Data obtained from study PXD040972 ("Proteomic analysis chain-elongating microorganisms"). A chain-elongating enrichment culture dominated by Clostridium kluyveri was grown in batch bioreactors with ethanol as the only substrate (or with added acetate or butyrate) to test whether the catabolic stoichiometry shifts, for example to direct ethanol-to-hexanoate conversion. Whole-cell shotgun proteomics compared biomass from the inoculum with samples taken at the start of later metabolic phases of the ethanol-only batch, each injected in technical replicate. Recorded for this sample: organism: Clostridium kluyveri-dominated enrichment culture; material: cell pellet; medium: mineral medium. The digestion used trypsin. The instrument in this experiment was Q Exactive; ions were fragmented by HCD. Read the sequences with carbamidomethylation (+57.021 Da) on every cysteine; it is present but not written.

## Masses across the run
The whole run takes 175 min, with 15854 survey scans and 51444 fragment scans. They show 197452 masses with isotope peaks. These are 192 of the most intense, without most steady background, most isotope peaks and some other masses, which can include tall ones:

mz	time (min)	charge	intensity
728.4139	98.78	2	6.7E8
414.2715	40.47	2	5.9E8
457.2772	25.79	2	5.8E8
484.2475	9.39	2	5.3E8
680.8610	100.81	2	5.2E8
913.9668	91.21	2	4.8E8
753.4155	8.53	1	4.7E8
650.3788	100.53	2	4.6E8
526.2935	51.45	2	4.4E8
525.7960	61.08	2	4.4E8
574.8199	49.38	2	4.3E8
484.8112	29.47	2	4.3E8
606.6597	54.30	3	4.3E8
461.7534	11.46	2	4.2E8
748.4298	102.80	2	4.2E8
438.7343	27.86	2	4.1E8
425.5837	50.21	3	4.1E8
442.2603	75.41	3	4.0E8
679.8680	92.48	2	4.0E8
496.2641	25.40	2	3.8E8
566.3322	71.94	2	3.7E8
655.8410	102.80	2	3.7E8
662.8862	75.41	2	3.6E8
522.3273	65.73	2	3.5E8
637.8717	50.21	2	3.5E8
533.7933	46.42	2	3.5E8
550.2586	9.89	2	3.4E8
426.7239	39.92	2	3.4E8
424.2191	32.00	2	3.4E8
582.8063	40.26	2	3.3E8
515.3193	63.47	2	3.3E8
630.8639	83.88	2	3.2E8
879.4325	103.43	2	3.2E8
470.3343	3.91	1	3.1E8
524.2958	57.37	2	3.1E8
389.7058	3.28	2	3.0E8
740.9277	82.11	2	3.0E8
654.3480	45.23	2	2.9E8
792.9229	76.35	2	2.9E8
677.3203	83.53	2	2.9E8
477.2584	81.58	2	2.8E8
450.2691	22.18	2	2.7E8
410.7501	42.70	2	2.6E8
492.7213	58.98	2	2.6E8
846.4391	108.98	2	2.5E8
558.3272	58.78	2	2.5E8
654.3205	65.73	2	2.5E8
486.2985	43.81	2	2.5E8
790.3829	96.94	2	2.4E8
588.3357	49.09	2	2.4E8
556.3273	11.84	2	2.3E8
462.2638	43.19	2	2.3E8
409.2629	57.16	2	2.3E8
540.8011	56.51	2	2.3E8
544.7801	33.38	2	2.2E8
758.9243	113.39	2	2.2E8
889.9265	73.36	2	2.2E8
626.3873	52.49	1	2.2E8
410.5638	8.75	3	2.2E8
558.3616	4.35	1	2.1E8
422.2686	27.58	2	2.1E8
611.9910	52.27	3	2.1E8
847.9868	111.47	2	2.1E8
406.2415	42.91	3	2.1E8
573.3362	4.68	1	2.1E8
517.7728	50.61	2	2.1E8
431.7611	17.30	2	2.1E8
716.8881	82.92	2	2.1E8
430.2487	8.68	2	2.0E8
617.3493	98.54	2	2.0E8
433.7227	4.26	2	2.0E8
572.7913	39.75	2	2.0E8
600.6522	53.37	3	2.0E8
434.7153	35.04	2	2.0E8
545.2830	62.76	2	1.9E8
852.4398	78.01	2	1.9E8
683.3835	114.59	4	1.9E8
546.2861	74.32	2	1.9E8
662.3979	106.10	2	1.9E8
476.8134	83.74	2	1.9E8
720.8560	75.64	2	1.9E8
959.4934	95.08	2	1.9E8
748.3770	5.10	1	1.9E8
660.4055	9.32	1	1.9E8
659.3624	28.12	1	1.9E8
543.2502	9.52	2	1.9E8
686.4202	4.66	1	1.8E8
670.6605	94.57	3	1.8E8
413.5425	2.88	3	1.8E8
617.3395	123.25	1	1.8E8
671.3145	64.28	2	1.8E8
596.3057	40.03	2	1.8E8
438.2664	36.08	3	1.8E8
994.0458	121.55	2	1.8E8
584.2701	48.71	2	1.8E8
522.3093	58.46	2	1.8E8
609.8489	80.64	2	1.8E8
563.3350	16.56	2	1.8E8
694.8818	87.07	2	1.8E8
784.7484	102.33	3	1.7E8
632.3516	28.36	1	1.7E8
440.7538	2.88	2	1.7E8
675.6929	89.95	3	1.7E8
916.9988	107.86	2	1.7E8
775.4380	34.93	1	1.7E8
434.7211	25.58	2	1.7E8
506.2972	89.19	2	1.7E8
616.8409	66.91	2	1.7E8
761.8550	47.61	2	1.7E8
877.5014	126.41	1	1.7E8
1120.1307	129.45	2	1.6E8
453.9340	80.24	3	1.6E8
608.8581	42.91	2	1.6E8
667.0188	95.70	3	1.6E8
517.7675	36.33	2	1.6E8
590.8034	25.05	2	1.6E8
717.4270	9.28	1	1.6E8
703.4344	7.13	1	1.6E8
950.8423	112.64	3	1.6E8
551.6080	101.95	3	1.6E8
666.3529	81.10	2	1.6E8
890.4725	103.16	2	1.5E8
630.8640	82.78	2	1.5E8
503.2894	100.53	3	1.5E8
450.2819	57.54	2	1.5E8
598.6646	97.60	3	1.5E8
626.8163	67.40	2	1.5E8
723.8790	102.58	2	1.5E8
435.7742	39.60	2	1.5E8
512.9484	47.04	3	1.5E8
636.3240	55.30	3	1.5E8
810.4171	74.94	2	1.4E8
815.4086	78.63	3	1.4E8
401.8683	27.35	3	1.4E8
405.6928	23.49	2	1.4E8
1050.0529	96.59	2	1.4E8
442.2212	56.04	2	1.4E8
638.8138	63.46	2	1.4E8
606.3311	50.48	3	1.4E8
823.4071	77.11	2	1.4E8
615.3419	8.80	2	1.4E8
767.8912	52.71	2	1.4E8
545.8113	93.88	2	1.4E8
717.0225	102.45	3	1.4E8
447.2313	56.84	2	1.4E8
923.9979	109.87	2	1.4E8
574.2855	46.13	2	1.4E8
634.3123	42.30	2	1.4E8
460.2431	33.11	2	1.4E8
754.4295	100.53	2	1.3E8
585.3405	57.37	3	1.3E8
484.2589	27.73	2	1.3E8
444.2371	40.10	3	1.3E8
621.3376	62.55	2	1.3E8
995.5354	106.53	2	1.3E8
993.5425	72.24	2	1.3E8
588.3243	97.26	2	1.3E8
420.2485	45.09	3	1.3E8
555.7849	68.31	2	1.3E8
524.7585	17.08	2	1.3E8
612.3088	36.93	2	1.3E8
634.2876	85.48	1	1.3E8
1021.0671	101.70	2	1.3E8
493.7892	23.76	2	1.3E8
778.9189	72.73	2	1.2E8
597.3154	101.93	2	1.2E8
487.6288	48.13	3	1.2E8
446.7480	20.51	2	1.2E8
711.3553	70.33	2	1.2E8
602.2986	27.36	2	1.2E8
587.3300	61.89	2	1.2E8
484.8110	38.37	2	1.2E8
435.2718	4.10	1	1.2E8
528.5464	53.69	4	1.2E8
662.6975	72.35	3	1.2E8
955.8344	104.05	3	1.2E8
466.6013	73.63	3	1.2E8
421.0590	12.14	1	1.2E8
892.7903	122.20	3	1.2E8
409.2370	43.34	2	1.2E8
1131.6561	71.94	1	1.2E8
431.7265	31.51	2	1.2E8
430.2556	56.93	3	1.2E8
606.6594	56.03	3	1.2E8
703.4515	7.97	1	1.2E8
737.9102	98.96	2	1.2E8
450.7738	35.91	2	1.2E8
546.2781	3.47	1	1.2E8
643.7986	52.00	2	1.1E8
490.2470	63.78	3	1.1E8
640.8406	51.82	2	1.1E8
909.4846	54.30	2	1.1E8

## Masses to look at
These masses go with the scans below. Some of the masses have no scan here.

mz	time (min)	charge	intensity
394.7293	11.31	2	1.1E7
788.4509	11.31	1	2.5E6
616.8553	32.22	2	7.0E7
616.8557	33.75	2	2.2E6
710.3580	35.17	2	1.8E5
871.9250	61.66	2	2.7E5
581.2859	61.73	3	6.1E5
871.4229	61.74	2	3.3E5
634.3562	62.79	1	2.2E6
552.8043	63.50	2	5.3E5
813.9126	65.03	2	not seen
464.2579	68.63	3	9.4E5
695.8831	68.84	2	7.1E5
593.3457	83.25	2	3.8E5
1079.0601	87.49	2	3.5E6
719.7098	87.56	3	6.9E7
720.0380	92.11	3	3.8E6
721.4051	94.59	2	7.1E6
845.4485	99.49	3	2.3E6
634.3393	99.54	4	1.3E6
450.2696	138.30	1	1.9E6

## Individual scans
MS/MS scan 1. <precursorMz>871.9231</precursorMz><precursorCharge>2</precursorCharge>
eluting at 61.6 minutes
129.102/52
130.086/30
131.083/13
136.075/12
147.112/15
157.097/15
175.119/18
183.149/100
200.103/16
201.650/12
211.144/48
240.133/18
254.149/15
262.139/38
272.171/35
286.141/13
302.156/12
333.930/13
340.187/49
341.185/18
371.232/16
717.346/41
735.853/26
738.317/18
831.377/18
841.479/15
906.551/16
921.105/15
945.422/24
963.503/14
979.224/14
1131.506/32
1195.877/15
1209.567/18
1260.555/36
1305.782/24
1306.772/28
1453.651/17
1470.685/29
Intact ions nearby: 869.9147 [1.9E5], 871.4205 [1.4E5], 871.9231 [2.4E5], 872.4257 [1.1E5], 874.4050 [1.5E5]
Peak assignments: 147.112: y(1) +K, 262.139: y(2) +D, 717.346: y(6), 831.377: y(7) +N, 945.422: y(8) +N, 1131.506: y(9) +W, 1260.555: y(10) +E, 1470.685: y(12) +PI, 735.853: y(12) 2+, 129.102: y(1)-H2O, 130.086: y(1)-NH3, 1453.651: y(12)-NH3, 254.149: b(3)-H2O, 131.083: a(2), 340.187: int. PIE
First choice: ASIPIEWNNPDKDDK selected as M+1
Match confidence: 0.99
Also possible: none

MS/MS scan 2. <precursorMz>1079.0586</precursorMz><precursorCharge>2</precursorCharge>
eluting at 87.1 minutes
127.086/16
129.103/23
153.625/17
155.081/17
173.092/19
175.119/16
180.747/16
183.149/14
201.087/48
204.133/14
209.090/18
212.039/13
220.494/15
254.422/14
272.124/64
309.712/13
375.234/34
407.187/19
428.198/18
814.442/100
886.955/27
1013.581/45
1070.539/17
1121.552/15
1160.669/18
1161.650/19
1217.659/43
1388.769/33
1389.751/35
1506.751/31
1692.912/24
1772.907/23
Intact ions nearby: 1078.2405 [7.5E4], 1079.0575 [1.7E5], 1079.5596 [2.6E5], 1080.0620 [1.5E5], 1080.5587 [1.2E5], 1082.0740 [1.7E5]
Peak assignments: 175.119: y(1) +R, 375.234: y(3) +LS, 814.442: y(7), 1013.581: y(9) +AK, 1217.659: y(11) +GF, 1772.907: y(16), 886.955: y(16) 2+, 201.087: b(2) +AE, 272.124: b(3) +A, 173.092: a(2), 1070.539: precursor-NH3 2+, 127.086: int. GP-CO, 155.081: int. GP, 428.198: int. GPIC
First choice: AEAIGPICQGFAKPINDLSR
Match confidence: 0.90
Also possible: none

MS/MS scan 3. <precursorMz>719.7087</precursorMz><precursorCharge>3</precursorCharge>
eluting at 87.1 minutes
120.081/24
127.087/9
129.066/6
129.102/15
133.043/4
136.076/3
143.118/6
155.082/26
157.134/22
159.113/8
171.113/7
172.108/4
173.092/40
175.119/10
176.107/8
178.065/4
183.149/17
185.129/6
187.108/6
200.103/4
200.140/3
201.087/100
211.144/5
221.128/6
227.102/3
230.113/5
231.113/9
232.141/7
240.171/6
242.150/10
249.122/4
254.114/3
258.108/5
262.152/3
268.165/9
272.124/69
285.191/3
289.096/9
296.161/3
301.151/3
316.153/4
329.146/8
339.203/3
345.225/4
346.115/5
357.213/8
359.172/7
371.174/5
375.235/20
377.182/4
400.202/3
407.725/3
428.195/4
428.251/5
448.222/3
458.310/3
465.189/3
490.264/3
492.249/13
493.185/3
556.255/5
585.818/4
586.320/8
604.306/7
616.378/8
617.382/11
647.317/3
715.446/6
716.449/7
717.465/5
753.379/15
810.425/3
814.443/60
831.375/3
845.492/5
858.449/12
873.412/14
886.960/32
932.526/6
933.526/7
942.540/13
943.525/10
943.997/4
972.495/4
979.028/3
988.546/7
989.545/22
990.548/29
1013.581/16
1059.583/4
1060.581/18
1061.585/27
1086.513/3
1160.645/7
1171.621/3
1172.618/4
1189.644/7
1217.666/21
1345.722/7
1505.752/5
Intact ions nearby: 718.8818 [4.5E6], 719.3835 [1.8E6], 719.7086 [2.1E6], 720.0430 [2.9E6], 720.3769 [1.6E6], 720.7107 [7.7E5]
The same neutral mass as scan 2, in a different charge state and at about the same time. Recurring here: scan 2's b(2), b(3), y(1), y(3), y(7), y(9), y(11) and y(16) 2+.
Peak assignments: 175.119: y(1) +R, 262.152: y(2) +S, 375.235: y(3) +L, 490.264: y(4) +D, 604.306: y(5) +N, 814.443: y(7) +PI, 407.725: y(7) 2+, 942.540: y(8) +K, 1013.581: y(9) +A, 1160.645: y(10) +F, 1217.666: y(11) +G, 1345.722: y(12) +Q, 1505.752: y(13) +C, 753.379: y(13) 2+, 858.449: y(15) 2+ +PI, 886.960: y(16) 2+ +G, 979.028: y(18) 2+ +AI, 201.087: b(2) +AE, 272.124: b(3) +A, 254.114: b(3)-H2O, 173.092: a(2), 127.087: int. GP-CO, 143.118: int. IG-CO, 155.082: int. GP, 157.134: int. AI-CO, 171.113: int. IG, 183.149: int. PI-CO, 185.129: int. AI, 200.140: int. AK, 211.144: int. PI, 242.150: int. AIG, 268.165: int. IGP, 289.096: int. CQ, 316.153: int. DLS, 339.203: int. AIGP, 346.115: int. CQG, 371.174: int. PIC, 428.195: int. GPIC, 493.185: int. CQGF, 556.255: int. PICQG, 120.081: imm F, 133.043: imm C(cam)
First choice: AEAIGPICQGFAKPINDLSR
Match confidence: 0.99
Also possible: none

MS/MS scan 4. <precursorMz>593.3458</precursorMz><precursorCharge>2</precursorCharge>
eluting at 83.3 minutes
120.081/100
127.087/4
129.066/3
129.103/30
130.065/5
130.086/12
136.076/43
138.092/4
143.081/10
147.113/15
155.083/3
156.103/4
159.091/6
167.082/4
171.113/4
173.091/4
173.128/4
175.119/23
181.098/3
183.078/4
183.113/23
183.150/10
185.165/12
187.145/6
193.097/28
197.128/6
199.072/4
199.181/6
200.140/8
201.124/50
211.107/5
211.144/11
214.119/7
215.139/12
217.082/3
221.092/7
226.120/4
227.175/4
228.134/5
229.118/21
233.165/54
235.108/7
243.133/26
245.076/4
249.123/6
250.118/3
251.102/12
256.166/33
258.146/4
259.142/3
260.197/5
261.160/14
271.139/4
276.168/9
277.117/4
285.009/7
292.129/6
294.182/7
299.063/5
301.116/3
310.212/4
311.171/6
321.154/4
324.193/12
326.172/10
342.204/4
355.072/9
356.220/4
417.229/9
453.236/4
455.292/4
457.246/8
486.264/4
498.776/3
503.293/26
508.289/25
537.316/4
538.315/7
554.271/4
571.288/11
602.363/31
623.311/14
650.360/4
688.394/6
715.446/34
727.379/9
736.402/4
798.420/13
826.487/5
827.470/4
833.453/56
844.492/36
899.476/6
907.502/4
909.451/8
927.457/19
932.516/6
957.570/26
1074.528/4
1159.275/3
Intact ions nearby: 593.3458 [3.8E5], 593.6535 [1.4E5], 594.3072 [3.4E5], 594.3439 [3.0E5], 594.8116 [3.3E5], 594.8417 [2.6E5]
Peak assignments: 175.119: y(1) +R, 276.168: y(2) +T, 503.293: y(4) +NI, 602.363: y(5) +V, 715.446: y(6) +L, 844.492: y(7) +E, 957.570: y(8) +L, 229.118: b(2) +EV, 342.204: b(3) +L, 259.142: y(2)-NH3, 486.264: y(4)-NH3, 826.487: y(7)-H2O, 827.470: y(7)-NH3, 211.107: b(2)-H2O, 324.193: b(3)-H2O, 453.236: b(4)-H2O, 201.124: a(2), 356.220: int. LEL
First choice: EVLELVNITR
Match confidence: 0.99
Also possible: none

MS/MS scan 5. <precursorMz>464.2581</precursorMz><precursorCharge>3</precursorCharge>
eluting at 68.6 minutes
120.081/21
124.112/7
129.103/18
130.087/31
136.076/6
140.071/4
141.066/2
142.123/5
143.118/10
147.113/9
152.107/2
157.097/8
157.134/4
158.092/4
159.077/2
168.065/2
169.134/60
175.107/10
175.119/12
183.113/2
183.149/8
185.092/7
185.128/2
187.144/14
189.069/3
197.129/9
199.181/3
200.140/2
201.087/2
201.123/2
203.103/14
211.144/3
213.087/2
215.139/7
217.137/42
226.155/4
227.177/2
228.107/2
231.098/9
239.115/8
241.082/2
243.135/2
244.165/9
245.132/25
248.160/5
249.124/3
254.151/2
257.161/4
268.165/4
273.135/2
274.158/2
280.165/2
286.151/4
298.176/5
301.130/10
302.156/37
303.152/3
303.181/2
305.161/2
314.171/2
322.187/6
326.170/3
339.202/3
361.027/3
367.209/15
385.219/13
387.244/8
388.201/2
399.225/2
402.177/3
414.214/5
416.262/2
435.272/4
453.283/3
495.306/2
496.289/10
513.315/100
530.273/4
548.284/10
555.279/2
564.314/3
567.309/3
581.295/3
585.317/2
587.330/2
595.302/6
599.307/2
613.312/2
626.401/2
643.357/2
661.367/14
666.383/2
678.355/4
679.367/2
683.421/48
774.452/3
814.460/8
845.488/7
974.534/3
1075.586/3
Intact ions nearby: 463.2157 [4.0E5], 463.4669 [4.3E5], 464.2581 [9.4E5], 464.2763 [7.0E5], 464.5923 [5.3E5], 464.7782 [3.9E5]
Peak assignments: 147.113: y(1) +K, 248.160: y(2) +T, 385.219: y(3) +H, 548.284: y(4) +Y, 661.367: y(5) +L, 774.452: y(6) +I, 845.488: y(7) +A, 974.534: y(8) +E, 1075.586: y(9) +T, 203.103: b(2) +TT, 129.103: y(1)-H2O, 130.087: y(1)-NH3, 367.209: y(3)-H2O, 530.273: y(4)-H2O, 643.357: y(5)-H2O, 185.092: b(2)-H2O, 298.176: b(3)-H2O, 399.225: b(4)-H2O, 599.307: b(6)-H2O, 175.107: a(2), 314.171: int. EAI, 402.177: int. YHT, 414.214: int. LYH, 136.076: imm Y
First choice: TTLTEAILYHTK
Match confidence: 0.99
Also possible: none

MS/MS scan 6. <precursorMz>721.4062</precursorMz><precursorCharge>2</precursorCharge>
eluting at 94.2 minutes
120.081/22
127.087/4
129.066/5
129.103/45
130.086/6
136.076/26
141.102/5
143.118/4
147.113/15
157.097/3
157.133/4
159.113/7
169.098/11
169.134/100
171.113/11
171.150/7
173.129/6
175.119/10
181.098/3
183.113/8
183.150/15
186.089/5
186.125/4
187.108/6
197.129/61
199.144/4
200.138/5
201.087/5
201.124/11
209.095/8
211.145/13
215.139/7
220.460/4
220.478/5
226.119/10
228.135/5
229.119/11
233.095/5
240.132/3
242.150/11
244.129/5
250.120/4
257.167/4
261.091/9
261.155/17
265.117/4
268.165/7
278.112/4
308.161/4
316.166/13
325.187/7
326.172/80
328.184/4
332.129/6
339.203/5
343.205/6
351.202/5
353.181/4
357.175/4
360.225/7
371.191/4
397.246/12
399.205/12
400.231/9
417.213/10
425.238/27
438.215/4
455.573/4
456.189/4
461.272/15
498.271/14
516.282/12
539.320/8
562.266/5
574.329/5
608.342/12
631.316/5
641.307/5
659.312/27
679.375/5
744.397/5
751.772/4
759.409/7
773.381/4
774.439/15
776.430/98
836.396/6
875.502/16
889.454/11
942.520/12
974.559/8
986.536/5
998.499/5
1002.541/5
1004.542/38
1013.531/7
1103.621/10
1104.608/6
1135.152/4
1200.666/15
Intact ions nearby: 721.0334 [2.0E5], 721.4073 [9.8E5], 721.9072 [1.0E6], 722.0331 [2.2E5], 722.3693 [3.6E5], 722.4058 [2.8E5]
Peak assignments: 147.113: y(1) +K, 261.155: y(2) +N, 360.225: y(3) +V, 461.272: y(4) +T, 608.342: y(5) +F, 679.375: y(6) +A, 776.430: y(7) +P, 875.502: y(8) +V, 1004.542: y(9) +E, 1103.621: y(10) +V, 1200.666: y(11) +P, 129.066: b(2) +AG, 242.150: b(3) +L, 339.203: b(4) +P, 129.103: y(1)-H2O, 130.086: y(1)-NH3, 244.129: y(2)-NH3, 759.409: y(7)-NH3, 986.536: y(9)-H2O, 268.165: int. GLP, 308.161: int. PVE-H2O, 316.166: int. PAF, 326.172: int. PVE, 417.213: int. PAFT, 425.238: int. PVEV, 516.282: int. PAFTV, 120.081: imm F
First choice: AGLPVEVPAFTVNK
Match confidence: 0.99
Also possible: none

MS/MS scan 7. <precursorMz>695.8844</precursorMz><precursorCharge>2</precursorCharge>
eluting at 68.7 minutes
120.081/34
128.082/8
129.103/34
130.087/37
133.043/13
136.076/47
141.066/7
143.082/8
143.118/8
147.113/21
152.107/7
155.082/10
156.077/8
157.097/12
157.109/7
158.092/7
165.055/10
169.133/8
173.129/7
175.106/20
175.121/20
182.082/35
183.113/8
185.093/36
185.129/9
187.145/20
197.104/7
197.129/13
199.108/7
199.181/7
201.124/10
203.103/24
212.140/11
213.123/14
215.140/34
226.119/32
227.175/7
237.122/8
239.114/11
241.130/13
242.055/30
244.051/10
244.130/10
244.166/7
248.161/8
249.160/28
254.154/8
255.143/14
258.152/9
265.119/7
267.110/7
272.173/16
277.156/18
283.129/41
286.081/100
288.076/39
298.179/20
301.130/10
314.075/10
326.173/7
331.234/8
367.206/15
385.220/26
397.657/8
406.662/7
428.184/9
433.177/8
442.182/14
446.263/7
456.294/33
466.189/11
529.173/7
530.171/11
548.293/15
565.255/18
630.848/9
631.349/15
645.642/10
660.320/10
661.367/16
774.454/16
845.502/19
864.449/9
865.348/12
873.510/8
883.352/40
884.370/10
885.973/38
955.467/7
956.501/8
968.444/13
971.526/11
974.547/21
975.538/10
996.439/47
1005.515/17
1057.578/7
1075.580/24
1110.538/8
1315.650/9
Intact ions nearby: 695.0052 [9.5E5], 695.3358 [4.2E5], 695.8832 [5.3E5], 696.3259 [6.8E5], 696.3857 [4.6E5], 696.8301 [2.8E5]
Same neutral mass as scan 5, in a different charge state and at about the same time. The peaks in common include scan 5's b(2), y(1), y(2), y(3), y(5), y(6) and y(9).
Peak assignments: 147.113: y(1) +K, 248.161: y(2) +T, 385.220: y(3) +H, 661.367: y(5) +LY, 774.454: y(6) +I, 1075.580: y(9) +TEA, 203.103: b(2) +TT, 129.103: y(1)-H2O, 130.087: y(1)-NH3, 367.206: y(3)-H2O, 1057.578: y(9)-H2O, 185.093: b(2)-H2O, 298.179: b(3)-H2O, 175.106: a(2), 136.076: imm Y
First choice: TTLTEAILYHTK
Match confidence: 0.99
Also possible: none

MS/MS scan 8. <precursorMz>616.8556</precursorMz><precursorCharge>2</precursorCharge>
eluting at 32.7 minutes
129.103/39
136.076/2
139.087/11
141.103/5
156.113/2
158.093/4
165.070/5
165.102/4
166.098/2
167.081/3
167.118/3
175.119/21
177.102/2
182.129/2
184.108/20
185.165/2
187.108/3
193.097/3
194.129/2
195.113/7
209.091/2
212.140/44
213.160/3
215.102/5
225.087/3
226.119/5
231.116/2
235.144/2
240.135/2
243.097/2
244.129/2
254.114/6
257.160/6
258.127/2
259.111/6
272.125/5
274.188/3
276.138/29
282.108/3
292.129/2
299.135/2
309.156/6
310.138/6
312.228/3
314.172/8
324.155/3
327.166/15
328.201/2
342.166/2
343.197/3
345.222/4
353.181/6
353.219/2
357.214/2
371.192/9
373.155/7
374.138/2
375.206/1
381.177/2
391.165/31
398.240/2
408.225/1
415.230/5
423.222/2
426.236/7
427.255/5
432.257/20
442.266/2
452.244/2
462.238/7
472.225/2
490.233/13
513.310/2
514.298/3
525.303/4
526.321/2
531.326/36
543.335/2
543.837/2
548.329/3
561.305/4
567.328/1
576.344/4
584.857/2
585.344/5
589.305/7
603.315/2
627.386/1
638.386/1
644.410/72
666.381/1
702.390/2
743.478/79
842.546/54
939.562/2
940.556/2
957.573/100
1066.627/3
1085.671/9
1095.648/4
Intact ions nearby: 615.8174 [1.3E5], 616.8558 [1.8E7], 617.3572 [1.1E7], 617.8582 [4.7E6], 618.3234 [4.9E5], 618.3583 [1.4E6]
Peak assignments: 175.119: y(1) +R, 274.188: y(2) +V, 345.222: y(3) +A, 432.257: y(4) +S, 531.326: y(5) +V, 644.410: y(6) +I, 743.478: y(7) +V, 842.546: y(8) +V, 957.573: y(9) +D, 1085.671: y(10) +K, 543.335: y(10) 2+, 276.138: b(2) +M(+15.99)K, 391.165: b(3) +D, 490.233: b(4) +V, 589.305: b(5) +V, 702.390: b(6) +I, 158.093: y(1)-NH3, 257.160: y(2)-NH3, 328.201: y(3)-NH3, 415.230: y(4)-NH3, 513.310: y(5)-H2O, 514.298: y(5)-NH3, 627.386: y(6)-NH3, 939.562: y(9)-H2O, 940.556: y(9)-NH3, 212.140: b(2)-CH4SO, 258.127: b(2)-H2O, 259.111: b(2)-NH3, 327.166: b(3)-CH4SO, 373.155: b(3)-H2O, 374.138: b(3)-NH3, 426.236: b(4)-CH4SO, 472.225: b(4)-H2O, 525.303: b(5)-CH4SO, 638.386: b(6)-CH4SO, 462.238: a(4), 561.305: a(5), 584.857: precursor-CH4SO 2+, 185.165: int. VI-CO, 187.108: int. VS, 213.160: int. VI, 215.102: int. DV, 244.129: int. KD, 312.228: int. VVI, 314.172: int. DVV, 343.197: int. KDV, 357.214: int. VSAV, 427.255: int. DVVI, 442.266: int. KDVV, 543.837: y(10) 2+ 13C
First choice: M(+15.99)KDVVIVSAVR
Match confidence: 0.75
Also possible: something else (prob. 0.25)

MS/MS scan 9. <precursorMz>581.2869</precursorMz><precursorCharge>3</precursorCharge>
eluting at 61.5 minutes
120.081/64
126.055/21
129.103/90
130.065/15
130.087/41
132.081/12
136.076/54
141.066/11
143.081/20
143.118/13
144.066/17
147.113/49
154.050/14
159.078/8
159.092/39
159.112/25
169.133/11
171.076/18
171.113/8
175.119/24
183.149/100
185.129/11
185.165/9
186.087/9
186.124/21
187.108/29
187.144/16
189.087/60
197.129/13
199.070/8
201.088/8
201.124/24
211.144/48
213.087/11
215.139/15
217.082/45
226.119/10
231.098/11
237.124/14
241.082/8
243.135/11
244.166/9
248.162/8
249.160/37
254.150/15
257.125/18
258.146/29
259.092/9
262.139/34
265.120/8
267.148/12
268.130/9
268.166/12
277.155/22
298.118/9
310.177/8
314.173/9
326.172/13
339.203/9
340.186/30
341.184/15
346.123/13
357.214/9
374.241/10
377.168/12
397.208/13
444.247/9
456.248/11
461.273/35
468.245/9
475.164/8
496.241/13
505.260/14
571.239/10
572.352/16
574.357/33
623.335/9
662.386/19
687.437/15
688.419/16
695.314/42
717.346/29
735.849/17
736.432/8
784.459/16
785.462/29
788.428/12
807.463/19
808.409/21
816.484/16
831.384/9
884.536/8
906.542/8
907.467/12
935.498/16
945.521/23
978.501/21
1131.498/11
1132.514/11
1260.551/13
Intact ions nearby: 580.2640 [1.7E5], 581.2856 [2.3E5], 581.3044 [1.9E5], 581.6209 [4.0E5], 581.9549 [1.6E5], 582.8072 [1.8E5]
Peak assignments: 147.113: y(1) +K, 262.139: y(2) +D, 377.168: y(3) +D, 189.087: y(3) 2+, 505.260: y(4) +K, 717.346: y(6) +PD, 831.384: y(7) +N, 1131.498: y(9) +WN, 1260.551: y(10) +E, 735.849: y(12) 2+ +PI, 159.078: b(2) +AS, 129.103: y(1)-H2O, 130.087: y(1)-NH3, 141.066: b(2)-H2O, 254.150: b(3)-H2O, 244.166: a(3), 159.092: imm W
First choice: ASIPIEWNNPDKDDK
Match confidence: 0.99
Also possible: none

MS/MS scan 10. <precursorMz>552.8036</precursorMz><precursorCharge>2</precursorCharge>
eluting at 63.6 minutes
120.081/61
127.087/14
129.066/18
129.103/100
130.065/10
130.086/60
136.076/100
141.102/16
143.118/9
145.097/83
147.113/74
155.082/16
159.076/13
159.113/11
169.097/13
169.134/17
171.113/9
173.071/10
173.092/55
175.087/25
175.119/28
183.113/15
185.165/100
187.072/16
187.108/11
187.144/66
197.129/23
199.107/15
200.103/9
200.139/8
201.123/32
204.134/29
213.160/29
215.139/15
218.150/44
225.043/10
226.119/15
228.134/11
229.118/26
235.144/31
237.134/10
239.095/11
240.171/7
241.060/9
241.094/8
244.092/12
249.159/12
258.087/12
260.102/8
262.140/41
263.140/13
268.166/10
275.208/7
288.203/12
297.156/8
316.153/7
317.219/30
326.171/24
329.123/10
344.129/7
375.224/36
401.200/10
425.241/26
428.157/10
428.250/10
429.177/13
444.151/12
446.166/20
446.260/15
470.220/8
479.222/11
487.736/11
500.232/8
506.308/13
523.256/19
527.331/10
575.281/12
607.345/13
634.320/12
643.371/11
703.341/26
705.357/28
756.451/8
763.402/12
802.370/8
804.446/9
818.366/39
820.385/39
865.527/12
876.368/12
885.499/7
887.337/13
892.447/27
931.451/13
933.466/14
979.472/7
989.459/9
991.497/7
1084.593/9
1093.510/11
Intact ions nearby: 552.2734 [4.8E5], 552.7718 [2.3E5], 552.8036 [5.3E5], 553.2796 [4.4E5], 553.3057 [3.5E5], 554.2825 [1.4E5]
Peak assignments: 147.113: y(1) +K, 204.134: y(2) +G, 317.219: y(3) +L, 446.260: y(4) +E, 763.402: y(7) +MSV, 892.447: y(8) +E, 213.160: b(2) +LV, 129.103: y(1)-H2O, 130.086: y(1)-NH3, 187.108: y(2)-NH3, 428.250: y(4)-H2O, 185.165: a(2)
First choice: LVEMSVELGK
Match confidence: 0.99
Also possible: none

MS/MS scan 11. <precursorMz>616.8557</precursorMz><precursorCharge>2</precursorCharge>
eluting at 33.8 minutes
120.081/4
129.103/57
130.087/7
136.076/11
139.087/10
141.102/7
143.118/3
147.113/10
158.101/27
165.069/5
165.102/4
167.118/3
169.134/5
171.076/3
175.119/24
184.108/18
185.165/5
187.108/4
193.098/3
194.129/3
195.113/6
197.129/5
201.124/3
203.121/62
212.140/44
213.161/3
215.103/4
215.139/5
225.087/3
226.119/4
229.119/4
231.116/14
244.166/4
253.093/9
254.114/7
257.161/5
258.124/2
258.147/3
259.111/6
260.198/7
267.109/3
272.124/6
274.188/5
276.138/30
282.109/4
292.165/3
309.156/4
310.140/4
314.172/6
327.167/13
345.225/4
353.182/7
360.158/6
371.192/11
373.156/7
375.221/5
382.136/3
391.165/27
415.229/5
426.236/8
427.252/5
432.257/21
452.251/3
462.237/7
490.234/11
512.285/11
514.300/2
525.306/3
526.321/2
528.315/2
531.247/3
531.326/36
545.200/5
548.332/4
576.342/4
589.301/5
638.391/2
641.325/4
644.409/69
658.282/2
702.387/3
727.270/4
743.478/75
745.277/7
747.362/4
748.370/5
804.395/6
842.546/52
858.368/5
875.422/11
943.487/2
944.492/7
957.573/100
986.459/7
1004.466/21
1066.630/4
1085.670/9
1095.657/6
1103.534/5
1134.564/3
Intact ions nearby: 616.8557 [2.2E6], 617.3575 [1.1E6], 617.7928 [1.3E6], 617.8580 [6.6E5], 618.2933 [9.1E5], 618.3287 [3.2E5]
Peak assignments: 175.119: y(1) +R, 274.188: y(2) +V, 345.225: y(3) +A, 432.257: y(4) +S, 531.326: y(5) +V, 644.409: y(6) +I, 743.478: y(7) +V, 842.546: y(8) +V, 957.573: y(9) +D, 1085.670: y(10) +K, 276.138: b(2) +M(+15.99)K, 391.165: b(3) +D, 490.234: b(4) +V, 589.301: b(5) +V, 702.387: b(6) +I, 257.161: y(2)-NH3, 415.229: y(4)-NH3, 514.300: y(5)-NH3, 212.140: b(2)-CH4SO, 258.124: b(2)-H2O, 259.111: b(2)-NH3, 327.167: b(3)-CH4SO, 373.156: b(3)-H2O, 426.236: b(4)-CH4SO, 525.306: b(5)-CH4SO, 638.391: b(6)-CH4SO, 462.237: a(4), 185.165: int. VI-CO, 187.108: int. VS, 213.161: int. VI, 215.103: int. DV, 258.147: int. VSA, 314.172: int. DVV, 427.252: int. DVVI
First choice: M(+15.99)KDVVIVSAVR
Match confidence: 0.75
Also possible: something else (prob. 0.25)

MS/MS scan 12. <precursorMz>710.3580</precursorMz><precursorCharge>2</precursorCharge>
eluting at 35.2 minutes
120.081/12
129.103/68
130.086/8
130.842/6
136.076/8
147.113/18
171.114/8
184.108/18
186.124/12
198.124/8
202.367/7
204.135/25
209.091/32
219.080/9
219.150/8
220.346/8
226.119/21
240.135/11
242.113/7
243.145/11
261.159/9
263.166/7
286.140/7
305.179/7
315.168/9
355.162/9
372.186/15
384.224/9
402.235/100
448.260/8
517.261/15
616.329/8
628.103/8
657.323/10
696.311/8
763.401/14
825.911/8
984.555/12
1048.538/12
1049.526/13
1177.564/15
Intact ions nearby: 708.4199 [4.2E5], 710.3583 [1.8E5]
Peak assignments: 147.113: y(1) +K, 204.135: y(2) +G, 305.179: y(3) +T, 402.235: y(4) +P, 517.261: y(5) +D, 616.329: y(6) +V, 763.401: y(7) +F, 1048.538: y(10) +GEV, 1177.564: y(11) +E, 243.145: b(2) +NK, 372.186: b(3) +E, 657.323: b(6) +GEV, 129.103: y(1)-H2O, 130.086: y(1)-NH3, 186.124: y(2)-H2O, 384.224: y(4)-H2O, 226.119: b(2)-NH3, 355.162: b(3)-NH3, 286.140: int. GEV, 315.168: int. KEG, 120.081: imm F
First choice: NKEGEVFVDPTGK
Match confidence: 0.99
Also possible: none

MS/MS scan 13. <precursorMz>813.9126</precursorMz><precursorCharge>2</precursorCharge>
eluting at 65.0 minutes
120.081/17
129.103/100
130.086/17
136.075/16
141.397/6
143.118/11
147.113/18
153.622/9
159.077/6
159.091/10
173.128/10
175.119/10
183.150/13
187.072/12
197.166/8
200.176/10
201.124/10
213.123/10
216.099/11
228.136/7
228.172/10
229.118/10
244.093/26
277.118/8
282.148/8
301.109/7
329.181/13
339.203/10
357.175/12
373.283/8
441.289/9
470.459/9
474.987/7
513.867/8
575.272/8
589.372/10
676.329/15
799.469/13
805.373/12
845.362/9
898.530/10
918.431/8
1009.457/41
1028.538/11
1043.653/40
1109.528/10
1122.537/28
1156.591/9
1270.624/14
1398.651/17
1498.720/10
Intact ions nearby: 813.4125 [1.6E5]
Peak assignments: 147.113: y(1) +K, 575.272: y(5), 676.329: y(6) +T, 805.373: y(7) +E, 1009.457: y(9) +GF, 1122.537: y(10) +L, 1398.651: y(12) +EF, 228.172: b(2) +KV, 129.103: y(1)-H2O, 130.086: y(1)-NH3, 339.203: b(3)-H2O, 200.176: a(2), 120.081: imm F
First choice: KVEFLGFETNQGEK selected as M+1
Match confidence: 0.99
Also possible: none

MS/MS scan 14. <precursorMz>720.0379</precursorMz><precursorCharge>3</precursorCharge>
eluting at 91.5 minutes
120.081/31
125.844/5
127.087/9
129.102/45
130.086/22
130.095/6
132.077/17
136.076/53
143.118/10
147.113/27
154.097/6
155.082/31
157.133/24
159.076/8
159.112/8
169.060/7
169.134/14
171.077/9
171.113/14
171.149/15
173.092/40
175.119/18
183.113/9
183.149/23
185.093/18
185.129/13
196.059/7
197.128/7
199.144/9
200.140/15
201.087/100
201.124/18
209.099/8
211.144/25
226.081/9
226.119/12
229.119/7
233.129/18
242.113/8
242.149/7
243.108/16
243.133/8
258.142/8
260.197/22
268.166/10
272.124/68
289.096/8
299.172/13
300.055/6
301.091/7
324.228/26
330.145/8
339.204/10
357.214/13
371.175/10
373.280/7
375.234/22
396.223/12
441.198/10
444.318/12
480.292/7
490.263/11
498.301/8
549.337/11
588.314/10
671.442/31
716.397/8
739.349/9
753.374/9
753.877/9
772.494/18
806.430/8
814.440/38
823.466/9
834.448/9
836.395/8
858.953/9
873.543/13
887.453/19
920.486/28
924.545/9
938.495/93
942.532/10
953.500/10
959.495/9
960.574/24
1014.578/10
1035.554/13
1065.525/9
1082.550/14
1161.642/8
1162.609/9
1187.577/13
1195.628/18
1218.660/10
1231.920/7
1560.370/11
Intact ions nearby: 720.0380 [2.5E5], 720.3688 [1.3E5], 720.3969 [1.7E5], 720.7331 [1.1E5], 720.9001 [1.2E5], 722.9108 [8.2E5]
Peak assignments: none
First choice: unassigned

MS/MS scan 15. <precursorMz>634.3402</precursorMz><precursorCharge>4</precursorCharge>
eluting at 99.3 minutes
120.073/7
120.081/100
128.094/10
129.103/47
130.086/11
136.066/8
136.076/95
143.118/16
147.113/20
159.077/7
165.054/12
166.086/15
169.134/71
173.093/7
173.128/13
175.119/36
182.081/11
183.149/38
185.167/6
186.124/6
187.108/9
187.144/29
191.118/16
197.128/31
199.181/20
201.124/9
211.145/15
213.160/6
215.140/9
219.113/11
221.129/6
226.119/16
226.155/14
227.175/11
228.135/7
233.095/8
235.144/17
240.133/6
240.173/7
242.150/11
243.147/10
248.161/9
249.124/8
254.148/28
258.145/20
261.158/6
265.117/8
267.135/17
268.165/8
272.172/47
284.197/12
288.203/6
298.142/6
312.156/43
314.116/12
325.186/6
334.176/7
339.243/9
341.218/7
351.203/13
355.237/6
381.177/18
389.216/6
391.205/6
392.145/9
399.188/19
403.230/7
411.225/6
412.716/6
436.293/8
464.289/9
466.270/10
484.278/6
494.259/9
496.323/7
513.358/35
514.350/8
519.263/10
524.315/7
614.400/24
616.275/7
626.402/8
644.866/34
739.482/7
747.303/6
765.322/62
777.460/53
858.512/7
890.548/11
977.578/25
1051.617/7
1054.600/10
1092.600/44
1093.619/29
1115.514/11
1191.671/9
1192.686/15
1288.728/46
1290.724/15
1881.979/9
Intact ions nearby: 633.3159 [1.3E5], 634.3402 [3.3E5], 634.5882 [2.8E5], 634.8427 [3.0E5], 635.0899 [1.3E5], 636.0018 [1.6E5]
Peak assignments: 175.119: y(1) +R, 513.358: y(4) +PIK, 614.400: y(5) +T, 777.460: y(6) +Y, 890.548: y(7) +I, 977.578: y(8) +S, 1092.600: y(9) +D, 1191.671: y(10) +V, 1288.728: y(11) +P, 644.866: y(11) 2+, 243.147: b(2) +NK, 519.263: b(4) +FE, 765.322: b(6) +DM, 496.323: y(4)-NH3, 226.119: b(2)-NH3, 616.275: b(5)-H2O, 747.303: b(6)-H2O, 1115.514: b(10)-H2O, 268.165: int. PIG, 312.156: int. PVD, 392.145: int. FED, 399.188: int. PVDS, 120.081: imm F, 136.076: imm Y
First choice: NKFEDMPIGTIPVDSIYTPIKR
Match confidence: 0.98
Also possible: none

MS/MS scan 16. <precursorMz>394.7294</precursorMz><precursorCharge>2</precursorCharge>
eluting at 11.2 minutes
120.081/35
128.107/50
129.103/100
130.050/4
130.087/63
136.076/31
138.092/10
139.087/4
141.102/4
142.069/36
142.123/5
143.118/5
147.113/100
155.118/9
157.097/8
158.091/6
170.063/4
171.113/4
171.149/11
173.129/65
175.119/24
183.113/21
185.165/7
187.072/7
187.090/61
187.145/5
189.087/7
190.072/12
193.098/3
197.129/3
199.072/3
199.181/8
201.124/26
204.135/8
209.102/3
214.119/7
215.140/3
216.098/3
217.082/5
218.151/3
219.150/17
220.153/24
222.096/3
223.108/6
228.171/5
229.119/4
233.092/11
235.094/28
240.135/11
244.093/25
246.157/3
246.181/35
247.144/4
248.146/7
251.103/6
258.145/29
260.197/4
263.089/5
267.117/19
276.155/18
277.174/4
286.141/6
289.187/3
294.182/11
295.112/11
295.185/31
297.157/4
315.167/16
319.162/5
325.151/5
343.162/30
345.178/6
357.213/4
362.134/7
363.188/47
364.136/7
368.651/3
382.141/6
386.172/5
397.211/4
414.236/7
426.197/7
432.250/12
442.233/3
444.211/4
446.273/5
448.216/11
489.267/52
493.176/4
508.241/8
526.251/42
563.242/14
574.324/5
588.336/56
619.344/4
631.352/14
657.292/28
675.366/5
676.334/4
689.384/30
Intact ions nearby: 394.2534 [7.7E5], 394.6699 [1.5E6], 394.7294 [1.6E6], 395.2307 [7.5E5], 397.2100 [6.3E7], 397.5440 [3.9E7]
Peak assignments: 147.113: y(1) +K, 246.181: y(2) +V, 432.250: y(4) +GE, 489.267: y(5) +G, 588.336: y(6) +V, 689.384: y(7) +T, 201.124: b(2) +VT, 357.213: b(4) +VG, 414.236: b(5) +G, 129.103: y(1)-H2O, 130.087: y(1)-NH3, 228.171: y(2)-H2O, 183.113: b(2)-H2O, 173.129: a(2), 214.119: int. VGG, 240.135: int. TVG-H2O, 244.093: int. GGE, 258.145: int. TVG, 286.141: int. GEV, 315.167: int. TVGG, 343.162: int. VGGE
First choice: VTVGGEVK
Match confidence: 0.99
Also possible: none

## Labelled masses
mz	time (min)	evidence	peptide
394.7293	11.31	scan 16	VTVGGEVK
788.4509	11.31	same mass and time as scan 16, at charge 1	VTVGGEVK
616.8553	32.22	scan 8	M(+15.99)KDVVIVSAVR (uncertain)
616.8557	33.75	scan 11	M(+15.99)KDVVIVSAVR (uncertain)
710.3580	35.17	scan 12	NKEGEVFVDPTGK
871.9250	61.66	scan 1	ASIPIEWNNPDKDDK selected as M+1
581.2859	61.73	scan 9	ASIPIEWNNPDKDDK
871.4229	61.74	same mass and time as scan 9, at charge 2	ASIPIEWNNPDKDDK
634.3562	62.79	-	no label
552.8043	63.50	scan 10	LVEMSVELGK
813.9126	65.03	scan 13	KVEFLGFETNQGEK selected as M+1
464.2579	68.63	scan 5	TTLTEAILYHTK
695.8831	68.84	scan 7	TTLTEAILYHTK
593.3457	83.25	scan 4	EVLELVNITR
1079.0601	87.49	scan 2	AEAIGPICQGFAKPINDLSR
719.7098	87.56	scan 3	AEAIGPICQGFAKPINDLSR
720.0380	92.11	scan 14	no label
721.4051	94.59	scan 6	AGLPVEVPAFTVNK
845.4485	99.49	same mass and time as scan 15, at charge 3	NKFEDMPIGTIPVDSIYTPIKR
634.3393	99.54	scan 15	NKFEDMPIGTIPVDSIYTPIKR
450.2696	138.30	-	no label